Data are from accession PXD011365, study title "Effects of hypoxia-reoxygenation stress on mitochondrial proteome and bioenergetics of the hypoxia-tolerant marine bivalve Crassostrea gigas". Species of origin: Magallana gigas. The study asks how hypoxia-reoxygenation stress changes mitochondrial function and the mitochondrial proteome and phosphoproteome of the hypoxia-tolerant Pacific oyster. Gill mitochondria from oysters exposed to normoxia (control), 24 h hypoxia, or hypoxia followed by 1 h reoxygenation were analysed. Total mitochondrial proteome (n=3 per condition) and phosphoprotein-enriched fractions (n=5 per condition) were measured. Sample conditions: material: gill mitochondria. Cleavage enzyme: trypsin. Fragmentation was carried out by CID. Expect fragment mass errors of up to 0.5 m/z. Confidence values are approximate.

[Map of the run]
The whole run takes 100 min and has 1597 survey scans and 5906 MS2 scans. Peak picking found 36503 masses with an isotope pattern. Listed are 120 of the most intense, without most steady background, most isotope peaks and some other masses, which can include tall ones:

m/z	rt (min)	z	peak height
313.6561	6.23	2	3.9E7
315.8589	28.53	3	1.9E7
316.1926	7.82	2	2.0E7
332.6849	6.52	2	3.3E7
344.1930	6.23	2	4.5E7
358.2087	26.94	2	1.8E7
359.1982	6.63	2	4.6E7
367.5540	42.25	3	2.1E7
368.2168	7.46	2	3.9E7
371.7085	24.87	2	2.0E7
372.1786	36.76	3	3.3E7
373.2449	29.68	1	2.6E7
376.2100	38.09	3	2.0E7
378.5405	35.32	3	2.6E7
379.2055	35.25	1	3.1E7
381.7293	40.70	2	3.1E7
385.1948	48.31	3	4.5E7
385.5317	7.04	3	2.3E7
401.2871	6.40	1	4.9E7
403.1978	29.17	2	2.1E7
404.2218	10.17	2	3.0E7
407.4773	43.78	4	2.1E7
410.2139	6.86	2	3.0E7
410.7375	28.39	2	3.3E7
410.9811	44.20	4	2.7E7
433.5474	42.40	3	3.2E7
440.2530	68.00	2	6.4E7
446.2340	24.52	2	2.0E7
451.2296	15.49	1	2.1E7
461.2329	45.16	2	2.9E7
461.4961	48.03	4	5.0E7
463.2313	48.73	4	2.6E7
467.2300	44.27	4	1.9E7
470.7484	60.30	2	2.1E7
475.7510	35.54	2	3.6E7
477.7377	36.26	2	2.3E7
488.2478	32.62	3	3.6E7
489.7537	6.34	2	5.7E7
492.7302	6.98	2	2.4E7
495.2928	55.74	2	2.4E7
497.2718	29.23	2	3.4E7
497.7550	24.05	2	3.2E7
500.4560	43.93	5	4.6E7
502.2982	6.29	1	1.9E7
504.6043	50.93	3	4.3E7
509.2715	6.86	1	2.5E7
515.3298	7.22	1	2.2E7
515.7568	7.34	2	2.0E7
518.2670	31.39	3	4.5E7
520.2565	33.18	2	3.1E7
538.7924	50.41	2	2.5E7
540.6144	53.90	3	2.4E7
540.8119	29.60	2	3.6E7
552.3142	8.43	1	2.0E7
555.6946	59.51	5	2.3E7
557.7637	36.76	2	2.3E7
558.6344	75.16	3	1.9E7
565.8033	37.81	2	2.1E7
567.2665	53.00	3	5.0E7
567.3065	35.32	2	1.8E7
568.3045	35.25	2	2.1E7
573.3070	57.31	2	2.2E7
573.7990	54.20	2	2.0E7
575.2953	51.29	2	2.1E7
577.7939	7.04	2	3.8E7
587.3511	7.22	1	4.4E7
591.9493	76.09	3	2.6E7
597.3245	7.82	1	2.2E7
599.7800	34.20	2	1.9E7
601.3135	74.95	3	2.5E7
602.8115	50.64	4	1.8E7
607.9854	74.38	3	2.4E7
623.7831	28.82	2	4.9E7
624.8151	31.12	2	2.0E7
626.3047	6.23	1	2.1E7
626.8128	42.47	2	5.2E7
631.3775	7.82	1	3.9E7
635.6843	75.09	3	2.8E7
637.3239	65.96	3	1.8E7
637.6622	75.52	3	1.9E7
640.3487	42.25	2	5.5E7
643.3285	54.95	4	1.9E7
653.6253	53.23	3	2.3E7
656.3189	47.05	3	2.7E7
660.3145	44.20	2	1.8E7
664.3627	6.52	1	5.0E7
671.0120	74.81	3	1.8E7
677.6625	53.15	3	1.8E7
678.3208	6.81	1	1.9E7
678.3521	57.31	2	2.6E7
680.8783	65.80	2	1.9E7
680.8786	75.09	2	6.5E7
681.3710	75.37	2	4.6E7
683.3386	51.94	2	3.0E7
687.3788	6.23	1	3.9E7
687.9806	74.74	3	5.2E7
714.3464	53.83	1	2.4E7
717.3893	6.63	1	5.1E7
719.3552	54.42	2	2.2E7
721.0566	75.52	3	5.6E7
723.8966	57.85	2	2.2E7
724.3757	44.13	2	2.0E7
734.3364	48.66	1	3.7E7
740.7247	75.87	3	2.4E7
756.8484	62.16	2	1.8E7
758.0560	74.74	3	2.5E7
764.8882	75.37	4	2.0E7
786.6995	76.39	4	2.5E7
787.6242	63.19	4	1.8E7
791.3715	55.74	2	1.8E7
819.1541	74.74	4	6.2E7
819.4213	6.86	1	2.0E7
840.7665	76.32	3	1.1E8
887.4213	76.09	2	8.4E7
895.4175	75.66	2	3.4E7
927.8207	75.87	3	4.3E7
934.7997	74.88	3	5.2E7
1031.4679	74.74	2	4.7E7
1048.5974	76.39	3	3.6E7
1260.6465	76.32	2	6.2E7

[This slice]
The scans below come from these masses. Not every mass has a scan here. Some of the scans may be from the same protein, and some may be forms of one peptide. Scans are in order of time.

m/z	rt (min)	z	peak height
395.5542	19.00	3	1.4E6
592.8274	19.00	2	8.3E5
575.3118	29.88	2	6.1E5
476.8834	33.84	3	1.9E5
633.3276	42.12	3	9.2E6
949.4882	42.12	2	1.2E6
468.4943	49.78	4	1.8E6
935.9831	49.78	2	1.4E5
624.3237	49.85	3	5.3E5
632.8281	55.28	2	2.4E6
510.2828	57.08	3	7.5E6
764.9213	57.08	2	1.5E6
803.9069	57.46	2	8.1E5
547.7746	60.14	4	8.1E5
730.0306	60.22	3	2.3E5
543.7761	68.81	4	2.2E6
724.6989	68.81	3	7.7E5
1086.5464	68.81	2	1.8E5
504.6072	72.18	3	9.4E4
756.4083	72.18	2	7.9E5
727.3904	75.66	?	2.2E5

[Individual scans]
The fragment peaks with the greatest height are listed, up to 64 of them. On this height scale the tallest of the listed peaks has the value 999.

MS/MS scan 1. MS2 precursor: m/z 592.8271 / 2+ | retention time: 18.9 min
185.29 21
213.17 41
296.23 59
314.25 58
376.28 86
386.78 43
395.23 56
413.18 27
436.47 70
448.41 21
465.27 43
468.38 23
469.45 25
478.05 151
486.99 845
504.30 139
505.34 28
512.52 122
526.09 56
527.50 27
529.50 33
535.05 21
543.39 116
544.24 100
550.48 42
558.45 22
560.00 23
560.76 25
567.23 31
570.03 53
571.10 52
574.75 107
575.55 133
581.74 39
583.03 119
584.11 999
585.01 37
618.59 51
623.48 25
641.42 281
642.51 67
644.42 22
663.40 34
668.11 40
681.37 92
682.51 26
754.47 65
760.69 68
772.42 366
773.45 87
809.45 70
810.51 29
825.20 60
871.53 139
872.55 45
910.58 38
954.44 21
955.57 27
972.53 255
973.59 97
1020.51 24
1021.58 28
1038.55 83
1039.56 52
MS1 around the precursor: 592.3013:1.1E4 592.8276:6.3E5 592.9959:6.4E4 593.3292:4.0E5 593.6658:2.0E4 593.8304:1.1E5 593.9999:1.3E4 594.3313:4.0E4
Matches:
* VLTVMHQTQK - firm
Source protein: Large ribosomal subunit protein uL29 (A0A8W8L2L2, Magallana gigas)
Peak annotations:
185.29: a2
213.17: b2
296.23: b3-H2O
314.25: b3
376.28: y3
386.78: y6++
395.23: b4-H2O
486.99: y8++
504.30: y4
505.34: y4 isotope
543.39: y9++
584.11: precursor-H2O++
641.42: y5
642.51: y5 isotope
663.40: b6-H2O
681.37: b6
682.51: b6 isotope
754.47: y6-H2O
772.42: y6
773.45: y6 isotope
809.45: b7
810.51: b7 isotope
871.53: y7
872.55: y7 isotope
910.58: b8
954.44: y8-H2O
955.57: y8-NH3
972.53: y8
973.59: y8 isotope
1020.51: b9-H2O
1021.58: b9-NH3
1038.55: b9
1039.56: b9 isotope

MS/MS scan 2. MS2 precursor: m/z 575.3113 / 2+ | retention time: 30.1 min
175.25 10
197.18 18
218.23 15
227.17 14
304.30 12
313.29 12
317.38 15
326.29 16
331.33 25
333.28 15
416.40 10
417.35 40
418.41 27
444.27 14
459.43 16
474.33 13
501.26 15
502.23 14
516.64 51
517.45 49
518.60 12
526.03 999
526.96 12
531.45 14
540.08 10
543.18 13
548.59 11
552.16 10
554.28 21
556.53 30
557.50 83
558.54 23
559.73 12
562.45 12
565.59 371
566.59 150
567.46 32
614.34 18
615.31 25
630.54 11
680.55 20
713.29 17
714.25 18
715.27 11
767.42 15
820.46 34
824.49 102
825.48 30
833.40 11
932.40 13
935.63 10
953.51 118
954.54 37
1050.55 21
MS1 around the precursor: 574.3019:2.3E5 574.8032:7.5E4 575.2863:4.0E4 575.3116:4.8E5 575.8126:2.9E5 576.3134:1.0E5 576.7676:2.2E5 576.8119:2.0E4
Matches:
* VPEGSYTVVAK - firm
Source protein: MD-2-related lipid-recognition domain-containing protein (A0A8W8MVA8, Magallana gigas)
Peak annotations:
526.03: y10++
615.31: b6-H2O
680.55: y6
824.49: y8
825.48: y8 isotope
953.51: y9
954.54: y9 isotope
1050.55: y10

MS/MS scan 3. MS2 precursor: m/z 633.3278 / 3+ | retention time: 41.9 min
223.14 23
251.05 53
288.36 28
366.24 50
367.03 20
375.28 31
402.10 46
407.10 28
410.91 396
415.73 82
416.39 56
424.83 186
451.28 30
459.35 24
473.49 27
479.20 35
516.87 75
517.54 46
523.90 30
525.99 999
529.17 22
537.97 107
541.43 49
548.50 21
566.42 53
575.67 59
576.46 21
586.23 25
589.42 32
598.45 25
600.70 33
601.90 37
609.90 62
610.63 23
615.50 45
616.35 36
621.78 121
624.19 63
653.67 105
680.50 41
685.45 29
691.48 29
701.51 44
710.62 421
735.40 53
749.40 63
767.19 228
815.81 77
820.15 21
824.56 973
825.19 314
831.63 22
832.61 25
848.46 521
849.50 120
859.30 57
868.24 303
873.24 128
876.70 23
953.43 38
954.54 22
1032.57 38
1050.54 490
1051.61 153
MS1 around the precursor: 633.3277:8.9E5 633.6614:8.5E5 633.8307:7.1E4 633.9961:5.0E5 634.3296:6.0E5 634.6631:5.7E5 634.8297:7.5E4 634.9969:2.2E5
Compared with scan 2, this peptide measures about 748.35 Da heavier. The peaks in common include that scan's y6, y9, y10 and y10++.
Matches:
* YSDLNRVPEGSYTVVAK - firm
Source protein: MD-2-related lipid-recognition domain-containing protein (A0A8W8MVA8, Magallana gigas)
Peak annotations:
223.14: a2
251.05: b2
366.24: b3
415.73: b7-H2O++
416.39: y4
424.83: b7++
473.49: b8++
479.20: b4
525.99: y10++
537.97: b9++
609.90: b11++
653.67: y12++
680.50: y6
691.48: b12++
710.62: y13++
767.19: y14++
824.56: y8 or y15++
848.46: b7
849.50: b7 isotope
868.24: y16++
876.70: b16++
953.43: y9
954.54: y9 isotope
1050.54: y10
1051.61: y10 isotope

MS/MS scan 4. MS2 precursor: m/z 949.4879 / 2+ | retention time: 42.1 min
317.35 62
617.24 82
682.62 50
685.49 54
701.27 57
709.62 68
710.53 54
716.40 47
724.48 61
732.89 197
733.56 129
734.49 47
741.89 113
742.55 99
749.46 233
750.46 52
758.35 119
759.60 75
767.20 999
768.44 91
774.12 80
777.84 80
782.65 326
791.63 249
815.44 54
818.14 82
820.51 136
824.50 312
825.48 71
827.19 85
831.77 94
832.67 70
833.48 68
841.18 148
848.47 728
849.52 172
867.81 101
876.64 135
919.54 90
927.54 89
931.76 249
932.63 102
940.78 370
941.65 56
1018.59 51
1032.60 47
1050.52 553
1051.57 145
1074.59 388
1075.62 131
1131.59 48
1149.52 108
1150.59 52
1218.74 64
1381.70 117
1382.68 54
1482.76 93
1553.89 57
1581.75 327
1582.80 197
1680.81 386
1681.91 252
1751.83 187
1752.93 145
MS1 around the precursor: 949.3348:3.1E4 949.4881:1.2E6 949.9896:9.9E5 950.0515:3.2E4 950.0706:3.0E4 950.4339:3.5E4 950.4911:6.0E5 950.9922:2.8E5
Same neutral mass as scan 3, at another charge and at about the same time. Recurring here: scan 3's b7, b16++ and y10.
Matches:
* YSDLNRVPEGSYTVVAK - firm
Source protein: MD-2-related lipid-recognition domain-containing protein (A0A8W8MVA8, Magallana gigas)
Peak annotations:
317.35: y3
741.89: b13++
749.46: b6 or y7-H2O
767.20: y14++ or y7
791.63: b14++
815.44: y15-H2O++
820.51: a7
824.50: y8
825.48: y8 isotope
841.18: b15++
848.47: b7
849.52: b7 isotope
876.64: b16++
927.54: b8-H2O
940.78: precursor-H2O++
1032.60: y10-H2O
1050.52: y10
1051.57: y10 isotope
1074.59: b9
1075.62: b9 isotope
1149.52: y11
1150.59: y11 isotope
1218.74: b11
1381.70: b12
1382.68: b12 isotope
1482.76: b13
1553.89: a14
1581.75: b14
1582.80: b14 isotope
1680.81: b15
1681.91: b15 isotope
1751.83: b16
1752.93: b16 isotope

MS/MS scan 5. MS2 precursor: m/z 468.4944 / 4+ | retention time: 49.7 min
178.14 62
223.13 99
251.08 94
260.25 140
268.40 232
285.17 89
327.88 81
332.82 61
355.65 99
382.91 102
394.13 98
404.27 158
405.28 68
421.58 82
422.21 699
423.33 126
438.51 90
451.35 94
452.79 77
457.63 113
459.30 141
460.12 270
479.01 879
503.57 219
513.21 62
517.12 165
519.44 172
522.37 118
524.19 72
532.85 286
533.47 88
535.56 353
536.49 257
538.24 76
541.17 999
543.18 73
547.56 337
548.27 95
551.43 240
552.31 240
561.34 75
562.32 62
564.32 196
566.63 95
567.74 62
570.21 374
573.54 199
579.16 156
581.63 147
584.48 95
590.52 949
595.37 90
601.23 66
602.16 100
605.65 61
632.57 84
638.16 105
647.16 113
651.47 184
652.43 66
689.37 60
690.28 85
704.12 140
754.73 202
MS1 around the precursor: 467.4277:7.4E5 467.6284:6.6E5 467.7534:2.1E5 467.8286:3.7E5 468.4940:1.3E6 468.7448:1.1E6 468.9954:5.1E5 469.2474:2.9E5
Matches:
* YSLTNIDFDRKEELK - firm
Source protein: Ciliary microtubule inner protein 2C (A0A8W8JKX2, Magallana gigas)
Peak annotations:
223.13: a2
251.08: b2
260.25: y2
404.27: b7++
459.30: y7++
532.85: y8++
535.56: b9++
541.17: y13+++
561.34: b5-H2O
570.21: y14+++
579.16: b5
590.52: y9++
647.16: y10++
704.12: y11++
754.73: y12++

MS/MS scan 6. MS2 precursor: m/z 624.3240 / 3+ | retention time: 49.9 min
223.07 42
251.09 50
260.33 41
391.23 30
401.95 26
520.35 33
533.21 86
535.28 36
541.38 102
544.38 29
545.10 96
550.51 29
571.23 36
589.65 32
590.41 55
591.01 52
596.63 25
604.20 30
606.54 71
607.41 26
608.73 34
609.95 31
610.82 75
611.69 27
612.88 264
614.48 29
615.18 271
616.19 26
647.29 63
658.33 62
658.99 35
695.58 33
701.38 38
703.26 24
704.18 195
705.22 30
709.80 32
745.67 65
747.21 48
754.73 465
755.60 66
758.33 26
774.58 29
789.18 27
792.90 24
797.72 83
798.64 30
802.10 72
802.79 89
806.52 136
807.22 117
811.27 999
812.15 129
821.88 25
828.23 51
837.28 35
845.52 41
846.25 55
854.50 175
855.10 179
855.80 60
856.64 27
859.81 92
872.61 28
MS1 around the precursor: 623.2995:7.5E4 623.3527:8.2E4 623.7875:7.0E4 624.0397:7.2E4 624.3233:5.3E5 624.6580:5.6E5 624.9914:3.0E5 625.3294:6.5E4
The same neutral mass as scan 5, in a different charge state and at about the same time. Recurring here: that scan's b2, y8++, y11++ and y12++.
Matches:
* YSLTNIDFDRKEELK - firm
Source protein: Ciliary microtubule inner protein 2C (A0A8W8JKX2, Magallana gigas)
Peak annotations:
251.09: b2
533.21: y8++
704.18: y11++
754.73: y12++
797.72: b13-NH3++ or b13-H2O++
806.52: b13++
807.22: b7
811.27: y13++
854.50: y14++

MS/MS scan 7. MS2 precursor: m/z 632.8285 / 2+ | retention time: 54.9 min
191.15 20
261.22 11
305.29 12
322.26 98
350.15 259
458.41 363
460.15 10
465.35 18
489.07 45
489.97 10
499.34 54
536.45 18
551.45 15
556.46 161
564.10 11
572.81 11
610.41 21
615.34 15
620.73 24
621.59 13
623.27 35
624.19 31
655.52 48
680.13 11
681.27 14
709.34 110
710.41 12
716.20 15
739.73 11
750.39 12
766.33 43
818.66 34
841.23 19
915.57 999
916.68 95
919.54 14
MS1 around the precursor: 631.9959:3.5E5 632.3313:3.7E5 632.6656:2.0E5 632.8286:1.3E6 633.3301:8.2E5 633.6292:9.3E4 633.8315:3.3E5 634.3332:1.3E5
Matches:
* YWPYVGPQVR - firm
Source protein: Beta-galactosidase (A0A8W8MEK8, Magallana gigas)
Peak annotations:
322.26: a2
350.15: b2
458.41: y8++
499.34: y4
556.46: y5
610.41: b4
655.52: y6
709.34: b5
710.41: b5 isotope
766.33: b6
818.66: y7
915.57: y8
916.68: y8 isotope

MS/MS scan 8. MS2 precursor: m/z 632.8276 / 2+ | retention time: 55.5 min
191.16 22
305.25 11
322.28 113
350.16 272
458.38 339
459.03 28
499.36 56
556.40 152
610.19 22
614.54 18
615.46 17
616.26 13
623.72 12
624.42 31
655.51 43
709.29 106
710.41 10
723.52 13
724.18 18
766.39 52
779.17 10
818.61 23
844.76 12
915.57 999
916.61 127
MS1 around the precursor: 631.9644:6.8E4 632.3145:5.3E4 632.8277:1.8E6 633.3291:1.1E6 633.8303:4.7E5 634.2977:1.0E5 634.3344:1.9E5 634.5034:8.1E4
The same precursor as scan 7. Recurring here: scan 7's b5, b6, y4, y5, y6, y7, y8 and y8++.
Matches:
* YWPYVGPQVR - firm
Source protein: Beta-galactosidase (A0A8W8MEK8, Magallana gigas)
Peak annotations:
322.28: a2
350.16: b2
458.38: y8++
499.36: y4
556.40: y5
610.19: b4
655.51: y6
709.29: b5
710.41: b5 isotope
766.39: b6
818.61: y7
915.57: y8
916.61: y8 isotope

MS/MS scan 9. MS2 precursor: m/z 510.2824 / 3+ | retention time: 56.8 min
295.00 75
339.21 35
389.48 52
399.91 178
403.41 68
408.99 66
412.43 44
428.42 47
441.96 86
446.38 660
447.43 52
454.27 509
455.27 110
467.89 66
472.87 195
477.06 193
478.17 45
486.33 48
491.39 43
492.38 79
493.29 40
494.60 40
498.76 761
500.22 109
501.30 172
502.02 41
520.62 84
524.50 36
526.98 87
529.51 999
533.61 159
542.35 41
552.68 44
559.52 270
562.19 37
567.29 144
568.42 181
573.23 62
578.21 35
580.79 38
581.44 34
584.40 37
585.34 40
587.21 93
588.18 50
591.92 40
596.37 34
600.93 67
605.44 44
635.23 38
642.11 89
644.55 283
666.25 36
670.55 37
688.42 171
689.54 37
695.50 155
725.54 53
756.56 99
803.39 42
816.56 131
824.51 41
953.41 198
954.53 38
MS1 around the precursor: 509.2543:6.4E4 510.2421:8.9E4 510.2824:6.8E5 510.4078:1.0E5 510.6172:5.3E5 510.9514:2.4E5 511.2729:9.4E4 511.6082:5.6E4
Matches:
* QLDDLKQELGTLR - firm
Source protein: Large ribosomal subunit protein uL29 (A0A8W8L2L2, Magallana gigas)
Peak annotations:
339.21: b3-H2O
389.48: y3
399.91: y7-H2O++
408.99: y7++
446.38: y4
447.43: y4 isotope
454.27: b4-H2O
472.87: y8++
477.06: b8-H2O++
520.62: y9-H2O++
529.51: y9++
533.61: b9-H2O++
559.52: y5
567.29: b5-H2O
568.42: b5-NH3
585.34: b5
587.21: y10++
644.55: y11++
688.42: y6
689.54: y6 isotope
695.50: b6-H2O
816.56: y7

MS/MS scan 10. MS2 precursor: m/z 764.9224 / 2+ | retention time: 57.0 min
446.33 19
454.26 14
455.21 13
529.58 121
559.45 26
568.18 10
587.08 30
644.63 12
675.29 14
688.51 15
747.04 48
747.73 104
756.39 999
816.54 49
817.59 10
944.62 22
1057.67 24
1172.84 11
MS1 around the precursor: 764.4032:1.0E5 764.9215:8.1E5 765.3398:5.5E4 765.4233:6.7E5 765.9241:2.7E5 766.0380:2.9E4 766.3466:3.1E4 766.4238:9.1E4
The same neutral mass as scan 9, at another charge and at about the same time. Shared peaks include that scan's y4, y5, y7, y9++ and y10++.
Matches:
* QLDDLKQELGTLR - firm
Source protein: Large ribosomal subunit protein uL29 (A0A8W8L2L2, Magallana gigas)
Peak annotations:
446.33: y4
454.26: b4-H2O
529.58: y9++
559.45: y5
587.08: y10++
756.39: precursor-H2O++
816.54: y7
817.59: y7 isotope
944.62: y8
1057.67: y9

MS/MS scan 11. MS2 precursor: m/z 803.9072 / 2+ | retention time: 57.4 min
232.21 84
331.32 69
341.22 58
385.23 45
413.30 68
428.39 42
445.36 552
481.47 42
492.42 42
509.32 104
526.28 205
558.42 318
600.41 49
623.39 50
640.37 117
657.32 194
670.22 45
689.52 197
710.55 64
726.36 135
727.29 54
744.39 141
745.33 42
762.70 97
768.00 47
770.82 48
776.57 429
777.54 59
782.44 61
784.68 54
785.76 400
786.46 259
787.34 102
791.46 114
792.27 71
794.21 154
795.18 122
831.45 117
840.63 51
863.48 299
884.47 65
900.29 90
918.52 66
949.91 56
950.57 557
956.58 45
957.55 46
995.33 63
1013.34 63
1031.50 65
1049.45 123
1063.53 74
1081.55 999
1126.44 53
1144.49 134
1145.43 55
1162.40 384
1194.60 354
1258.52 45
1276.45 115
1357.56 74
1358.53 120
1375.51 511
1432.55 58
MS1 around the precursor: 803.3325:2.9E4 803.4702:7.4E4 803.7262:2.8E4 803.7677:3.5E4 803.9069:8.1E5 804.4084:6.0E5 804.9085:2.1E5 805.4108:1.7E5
Matches:
* GQNLIMSSSMINVGR - firm
Source protein: Beta-galactosidase (A0A8W8MEK8, Magallana gigas)
Peak annotations:
232.21: y2
331.32: y3
385.23: a4
413.30: b4
428.39: y4-NH3
445.36: y4
509.32: b5-NH3
526.28: b5
558.42: y5
640.37: b6-NH3
657.32: b6
689.52: y6
726.36: b7-H2O
744.39: b7
745.33: b7 isotope
776.57: y7
777.54: y7 isotope
831.45: b8
863.48: y8
900.29: b9-H2O
918.52: b9
950.57: y9
1031.50: b10-H2O
1049.45: b10
1063.53: y10-H2O
1081.55: y10
1144.49: b11-H2O
1162.40: b11
1194.60: y11
1258.52: b12-H2O
1276.45: b12
1357.56: b13-H2O
1358.53: b13-NH3
1375.51: b13
1432.55: b14

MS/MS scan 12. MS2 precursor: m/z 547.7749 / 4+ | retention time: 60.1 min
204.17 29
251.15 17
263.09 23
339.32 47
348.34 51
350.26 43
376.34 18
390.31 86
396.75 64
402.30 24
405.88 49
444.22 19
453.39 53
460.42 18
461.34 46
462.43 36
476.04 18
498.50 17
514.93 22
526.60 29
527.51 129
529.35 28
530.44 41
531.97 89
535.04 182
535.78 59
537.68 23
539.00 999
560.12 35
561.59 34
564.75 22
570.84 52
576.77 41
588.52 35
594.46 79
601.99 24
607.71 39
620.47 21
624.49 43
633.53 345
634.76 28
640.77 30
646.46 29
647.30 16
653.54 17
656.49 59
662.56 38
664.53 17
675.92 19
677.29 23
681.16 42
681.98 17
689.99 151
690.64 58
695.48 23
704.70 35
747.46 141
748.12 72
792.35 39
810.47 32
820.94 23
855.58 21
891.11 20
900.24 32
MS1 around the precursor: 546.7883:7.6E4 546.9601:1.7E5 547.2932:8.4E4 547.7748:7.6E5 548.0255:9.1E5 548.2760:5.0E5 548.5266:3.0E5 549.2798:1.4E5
Matches:
* LHVPKEPTDTFLDM(+15.99)SAWGK - firm
Source protein: Beta-galactosidase (A0A8W8MEK8, Magallana gigas)
Peak annotations:
204.17: y2
350.26: b3
390.31: y3
461.34: y4
535.78: y9++
633.53: b11++
689.99: b12++
695.48: y6
747.46: b13++
810.47: y7

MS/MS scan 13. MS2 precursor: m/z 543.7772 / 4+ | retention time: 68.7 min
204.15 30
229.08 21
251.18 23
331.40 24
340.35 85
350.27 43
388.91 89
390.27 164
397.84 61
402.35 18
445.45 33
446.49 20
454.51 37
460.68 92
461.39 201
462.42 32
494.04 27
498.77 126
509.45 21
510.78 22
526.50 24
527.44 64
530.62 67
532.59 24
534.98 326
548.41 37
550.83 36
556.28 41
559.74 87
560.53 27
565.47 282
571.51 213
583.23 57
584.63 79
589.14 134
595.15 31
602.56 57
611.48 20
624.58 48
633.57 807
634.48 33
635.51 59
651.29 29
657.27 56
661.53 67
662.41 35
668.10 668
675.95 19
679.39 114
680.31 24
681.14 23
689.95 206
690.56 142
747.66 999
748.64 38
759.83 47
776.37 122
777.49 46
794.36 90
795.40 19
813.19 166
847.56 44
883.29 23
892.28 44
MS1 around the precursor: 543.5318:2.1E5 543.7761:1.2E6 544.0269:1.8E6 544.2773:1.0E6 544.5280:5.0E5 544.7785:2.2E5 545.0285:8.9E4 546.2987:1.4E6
Relative to scan 12, this peptide measures about 15.99 Da lighter. Recurring here: scan 12's b3, b11++, b12++, b13++, y2, y3 and y4. Shifted by that mass: that scan's y6 to 679.39, y7 to 794.36.
Matches:
* LHVPKEPTDTFLDMSAWGK - firm
Source protein: Beta-galactosidase (A0A8W8MEK8, Magallana gigas)
Peak annotations:
204.15: y2
251.18: b2
350.27: b3
390.27: y3
460.68: b12+++
461.39: y4
462.42: y4 isotope
498.77: b13+++
509.45: b9++
548.41: y5
559.74: b10++
571.51: b15+++
633.57: b11++
679.39: y6
680.31: y6 isotope
689.95: b12++
747.66: b13++
776.37: y7-H2O
777.49: y7-H2O isotope
794.36: y7
795.40: y7 isotope
813.19: b14++

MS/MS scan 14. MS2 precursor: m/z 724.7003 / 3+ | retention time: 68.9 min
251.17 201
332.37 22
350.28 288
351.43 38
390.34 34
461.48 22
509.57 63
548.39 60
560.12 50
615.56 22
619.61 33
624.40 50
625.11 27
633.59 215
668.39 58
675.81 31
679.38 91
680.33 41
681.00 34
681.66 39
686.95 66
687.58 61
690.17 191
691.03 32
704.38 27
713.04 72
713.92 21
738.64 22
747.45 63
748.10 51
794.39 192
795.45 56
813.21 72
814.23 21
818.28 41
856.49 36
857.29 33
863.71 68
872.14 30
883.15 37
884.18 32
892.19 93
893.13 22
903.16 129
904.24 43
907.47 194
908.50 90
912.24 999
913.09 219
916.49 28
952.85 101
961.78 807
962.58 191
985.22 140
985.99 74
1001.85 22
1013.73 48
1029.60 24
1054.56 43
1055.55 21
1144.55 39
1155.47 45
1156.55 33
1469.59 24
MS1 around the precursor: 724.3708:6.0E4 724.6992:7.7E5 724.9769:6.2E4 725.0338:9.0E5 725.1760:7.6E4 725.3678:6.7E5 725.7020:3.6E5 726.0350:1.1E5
The same neutral mass as scan 13, at another charge and at about the same time. Recurring here: scan 13's b3, b11++, b12++, b13++, y3, y5, y6 and y7.
Matches:
* LHVPKEPTDTFLDMSAWGK - firm
Source protein: Beta-galactosidase (A0A8W8MEK8, Magallana gigas)
Peak annotations:
251.17: b2
350.28: b3
351.43: b3 isotope
390.34: y3
548.39: y5
624.40: b11-H2O++
633.59: b11++
679.38: y6
680.33: y6 isotope
690.17: b12++
704.38: b6
747.45: b13++
794.39: y7
795.45: y7 isotope
856.49: b15++
892.19: b16++
903.16: y16-H2O++
907.47: y8
908.50: y8 isotope
912.24: y16++
952.85: y17-H2O++ or y17-NH3++
961.78: y17++
985.22: b17++
1013.73: b18++
1054.56: y9
1055.55: y9 isotope
1155.47: y10
1156.55: y10 isotope

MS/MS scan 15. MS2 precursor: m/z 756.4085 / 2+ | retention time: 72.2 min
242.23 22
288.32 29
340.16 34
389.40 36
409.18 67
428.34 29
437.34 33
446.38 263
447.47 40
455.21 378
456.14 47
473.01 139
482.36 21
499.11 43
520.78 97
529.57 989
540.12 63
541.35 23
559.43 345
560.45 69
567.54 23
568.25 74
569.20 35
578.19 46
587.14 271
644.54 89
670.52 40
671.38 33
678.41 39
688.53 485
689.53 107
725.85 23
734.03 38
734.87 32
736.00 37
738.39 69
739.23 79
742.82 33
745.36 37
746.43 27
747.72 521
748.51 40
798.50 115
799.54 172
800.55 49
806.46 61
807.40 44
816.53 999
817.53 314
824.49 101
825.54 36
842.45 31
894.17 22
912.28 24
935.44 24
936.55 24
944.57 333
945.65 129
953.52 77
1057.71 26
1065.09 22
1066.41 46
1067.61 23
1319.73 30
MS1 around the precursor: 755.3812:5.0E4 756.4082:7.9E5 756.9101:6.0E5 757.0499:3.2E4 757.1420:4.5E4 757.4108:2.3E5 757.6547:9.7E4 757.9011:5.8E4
Against scan 9, the neutral mass is about 17.02 Da lighter. Recurring here: that scan's y4, y5, y6, y7, y8++, y9++, y10++ and y11++. Moved by the same mass: that scan's b5 to 568.25.
Matches:
* (-17.03)-QLDDLKQELGTLR - firm
Source protein: Large ribosomal subunit protein uL29 (A0A8W8L2L2, Magallana gigas)
Peak annotations:
288.32: y2
340.16: b3
389.40: y3
428.34: y4-H2O
437.34: b4-H2O
446.38: y4
447.47: y4 isotope
455.21: b4
456.14: b4 isotope
473.01: y8++
529.57: y9++
559.43: y5
560.45: y5 isotope
568.25: b5
569.20: b5 isotope
587.14: y10++
644.54: y11++
670.52: y6-H2O
678.41: b6-H2O
688.53: y6
689.53: y6 isotope
747.72: precursor-H2O++
798.50: y7-H2O
799.54: y7-NH3
800.55: y7-NH3 isotope
806.46: b7-H2O
816.53: y7
817.53: y7 isotope
824.49: b7
825.54: b7 isotope
935.44: b8-H2O
944.57: y8
945.65: y8 isotope
953.52: b8
1057.71: y9
1319.73: b12-H2O

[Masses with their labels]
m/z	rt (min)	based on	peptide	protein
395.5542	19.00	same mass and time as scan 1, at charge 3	VLTVMHQTQK	Large ribosomal subunit protein uL29 (A0A8W8L2L2)
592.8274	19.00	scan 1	VLTVMHQTQK	Large ribosomal subunit protein uL29 (A0A8W8L2L2)
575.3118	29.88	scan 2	VPEGSYTVVAK	MD-2-related lipid-recognition domain-containing protein (A0A8W8MVA8)
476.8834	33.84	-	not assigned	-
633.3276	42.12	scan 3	YSDLNRVPEGSYTVVAK	MD-2-related lipid-recognition domain-containing protein (A0A8W8MVA8)
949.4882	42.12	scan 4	YSDLNRVPEGSYTVVAK	MD-2-related lipid-recognition domain-containing protein (A0A8W8MVA8)
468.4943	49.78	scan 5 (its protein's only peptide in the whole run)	YSLTNIDFDRKEELK	Ciliary microtubule inner protein 2C (A0A8W8JKX2) (rests on one peptide)
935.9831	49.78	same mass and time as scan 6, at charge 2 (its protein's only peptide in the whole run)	YSLTNIDFDRKEELK	Ciliary microtubule inner protein 2C (A0A8W8JKX2) (rests on one peptide)
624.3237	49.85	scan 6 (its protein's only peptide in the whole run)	YSLTNIDFDRKEELK	Ciliary microtubule inner protein 2C (A0A8W8JKX2) (rests on one peptide)
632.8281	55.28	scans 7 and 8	YWPYVGPQVR	Beta-galactosidase (A0A8W8MEK8)
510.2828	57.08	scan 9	QLDDLKQELGTLR	Large ribosomal subunit protein uL29 (A0A8W8L2L2)
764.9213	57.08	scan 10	QLDDLKQELGTLR	Large ribosomal subunit protein uL29 (A0A8W8L2L2)
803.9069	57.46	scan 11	GQNLIMSSSMINVGR	Beta-galactosidase (A0A8W8MEK8)
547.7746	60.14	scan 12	LHVPKEPTDTFLDM(+15.99)SAWGK	Beta-galactosidase (A0A8W8MEK8)
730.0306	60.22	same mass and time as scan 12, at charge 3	LHVPKEPTDTFLDM(+15.99)SAWGK	Beta-galactosidase (A0A8W8MEK8)
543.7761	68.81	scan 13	LHVPKEPTDTFLDMSAWGK	Beta-galactosidase (A0A8W8MEK8)
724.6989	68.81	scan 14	LHVPKEPTDTFLDMSAWGK	Beta-galactosidase (A0A8W8MEK8)
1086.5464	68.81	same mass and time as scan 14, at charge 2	LHVPKEPTDTFLDMSAWGK	Beta-galactosidase (A0A8W8MEK8)
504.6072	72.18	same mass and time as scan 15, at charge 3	(-17.03)-QLDDLKQELGTLR	Large ribosomal subunit protein uL29 (A0A8W8L2L2)
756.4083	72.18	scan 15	(-17.03)-QLDDLKQELGTLR	Large ribosomal subunit protein uL29 (A0A8W8L2L2)
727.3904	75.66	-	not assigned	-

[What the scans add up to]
- Scans 1, 9, 10 and 15: 2 peptides of Large ribosomal subunit protein uL29 (A0A8W8L2L2, Magallana gigas). These scans cover residues 22-34 and 59-68 of its 125 residues.
- Scans 2, 3 and 4: 2 peptides of MD-2-related lipid-recognition domain-containing protein (A0A8W8MVA8, Magallana gigas). These scans cover residues 206-222 of its 261 residues.
- Scans 7, 8, 11, 12, 13 and 14: 3 peptides of Beta-galactosidase (A0A8W8MEK8, Magallana gigas). These scans cover residues 651-694 of its 760 residues.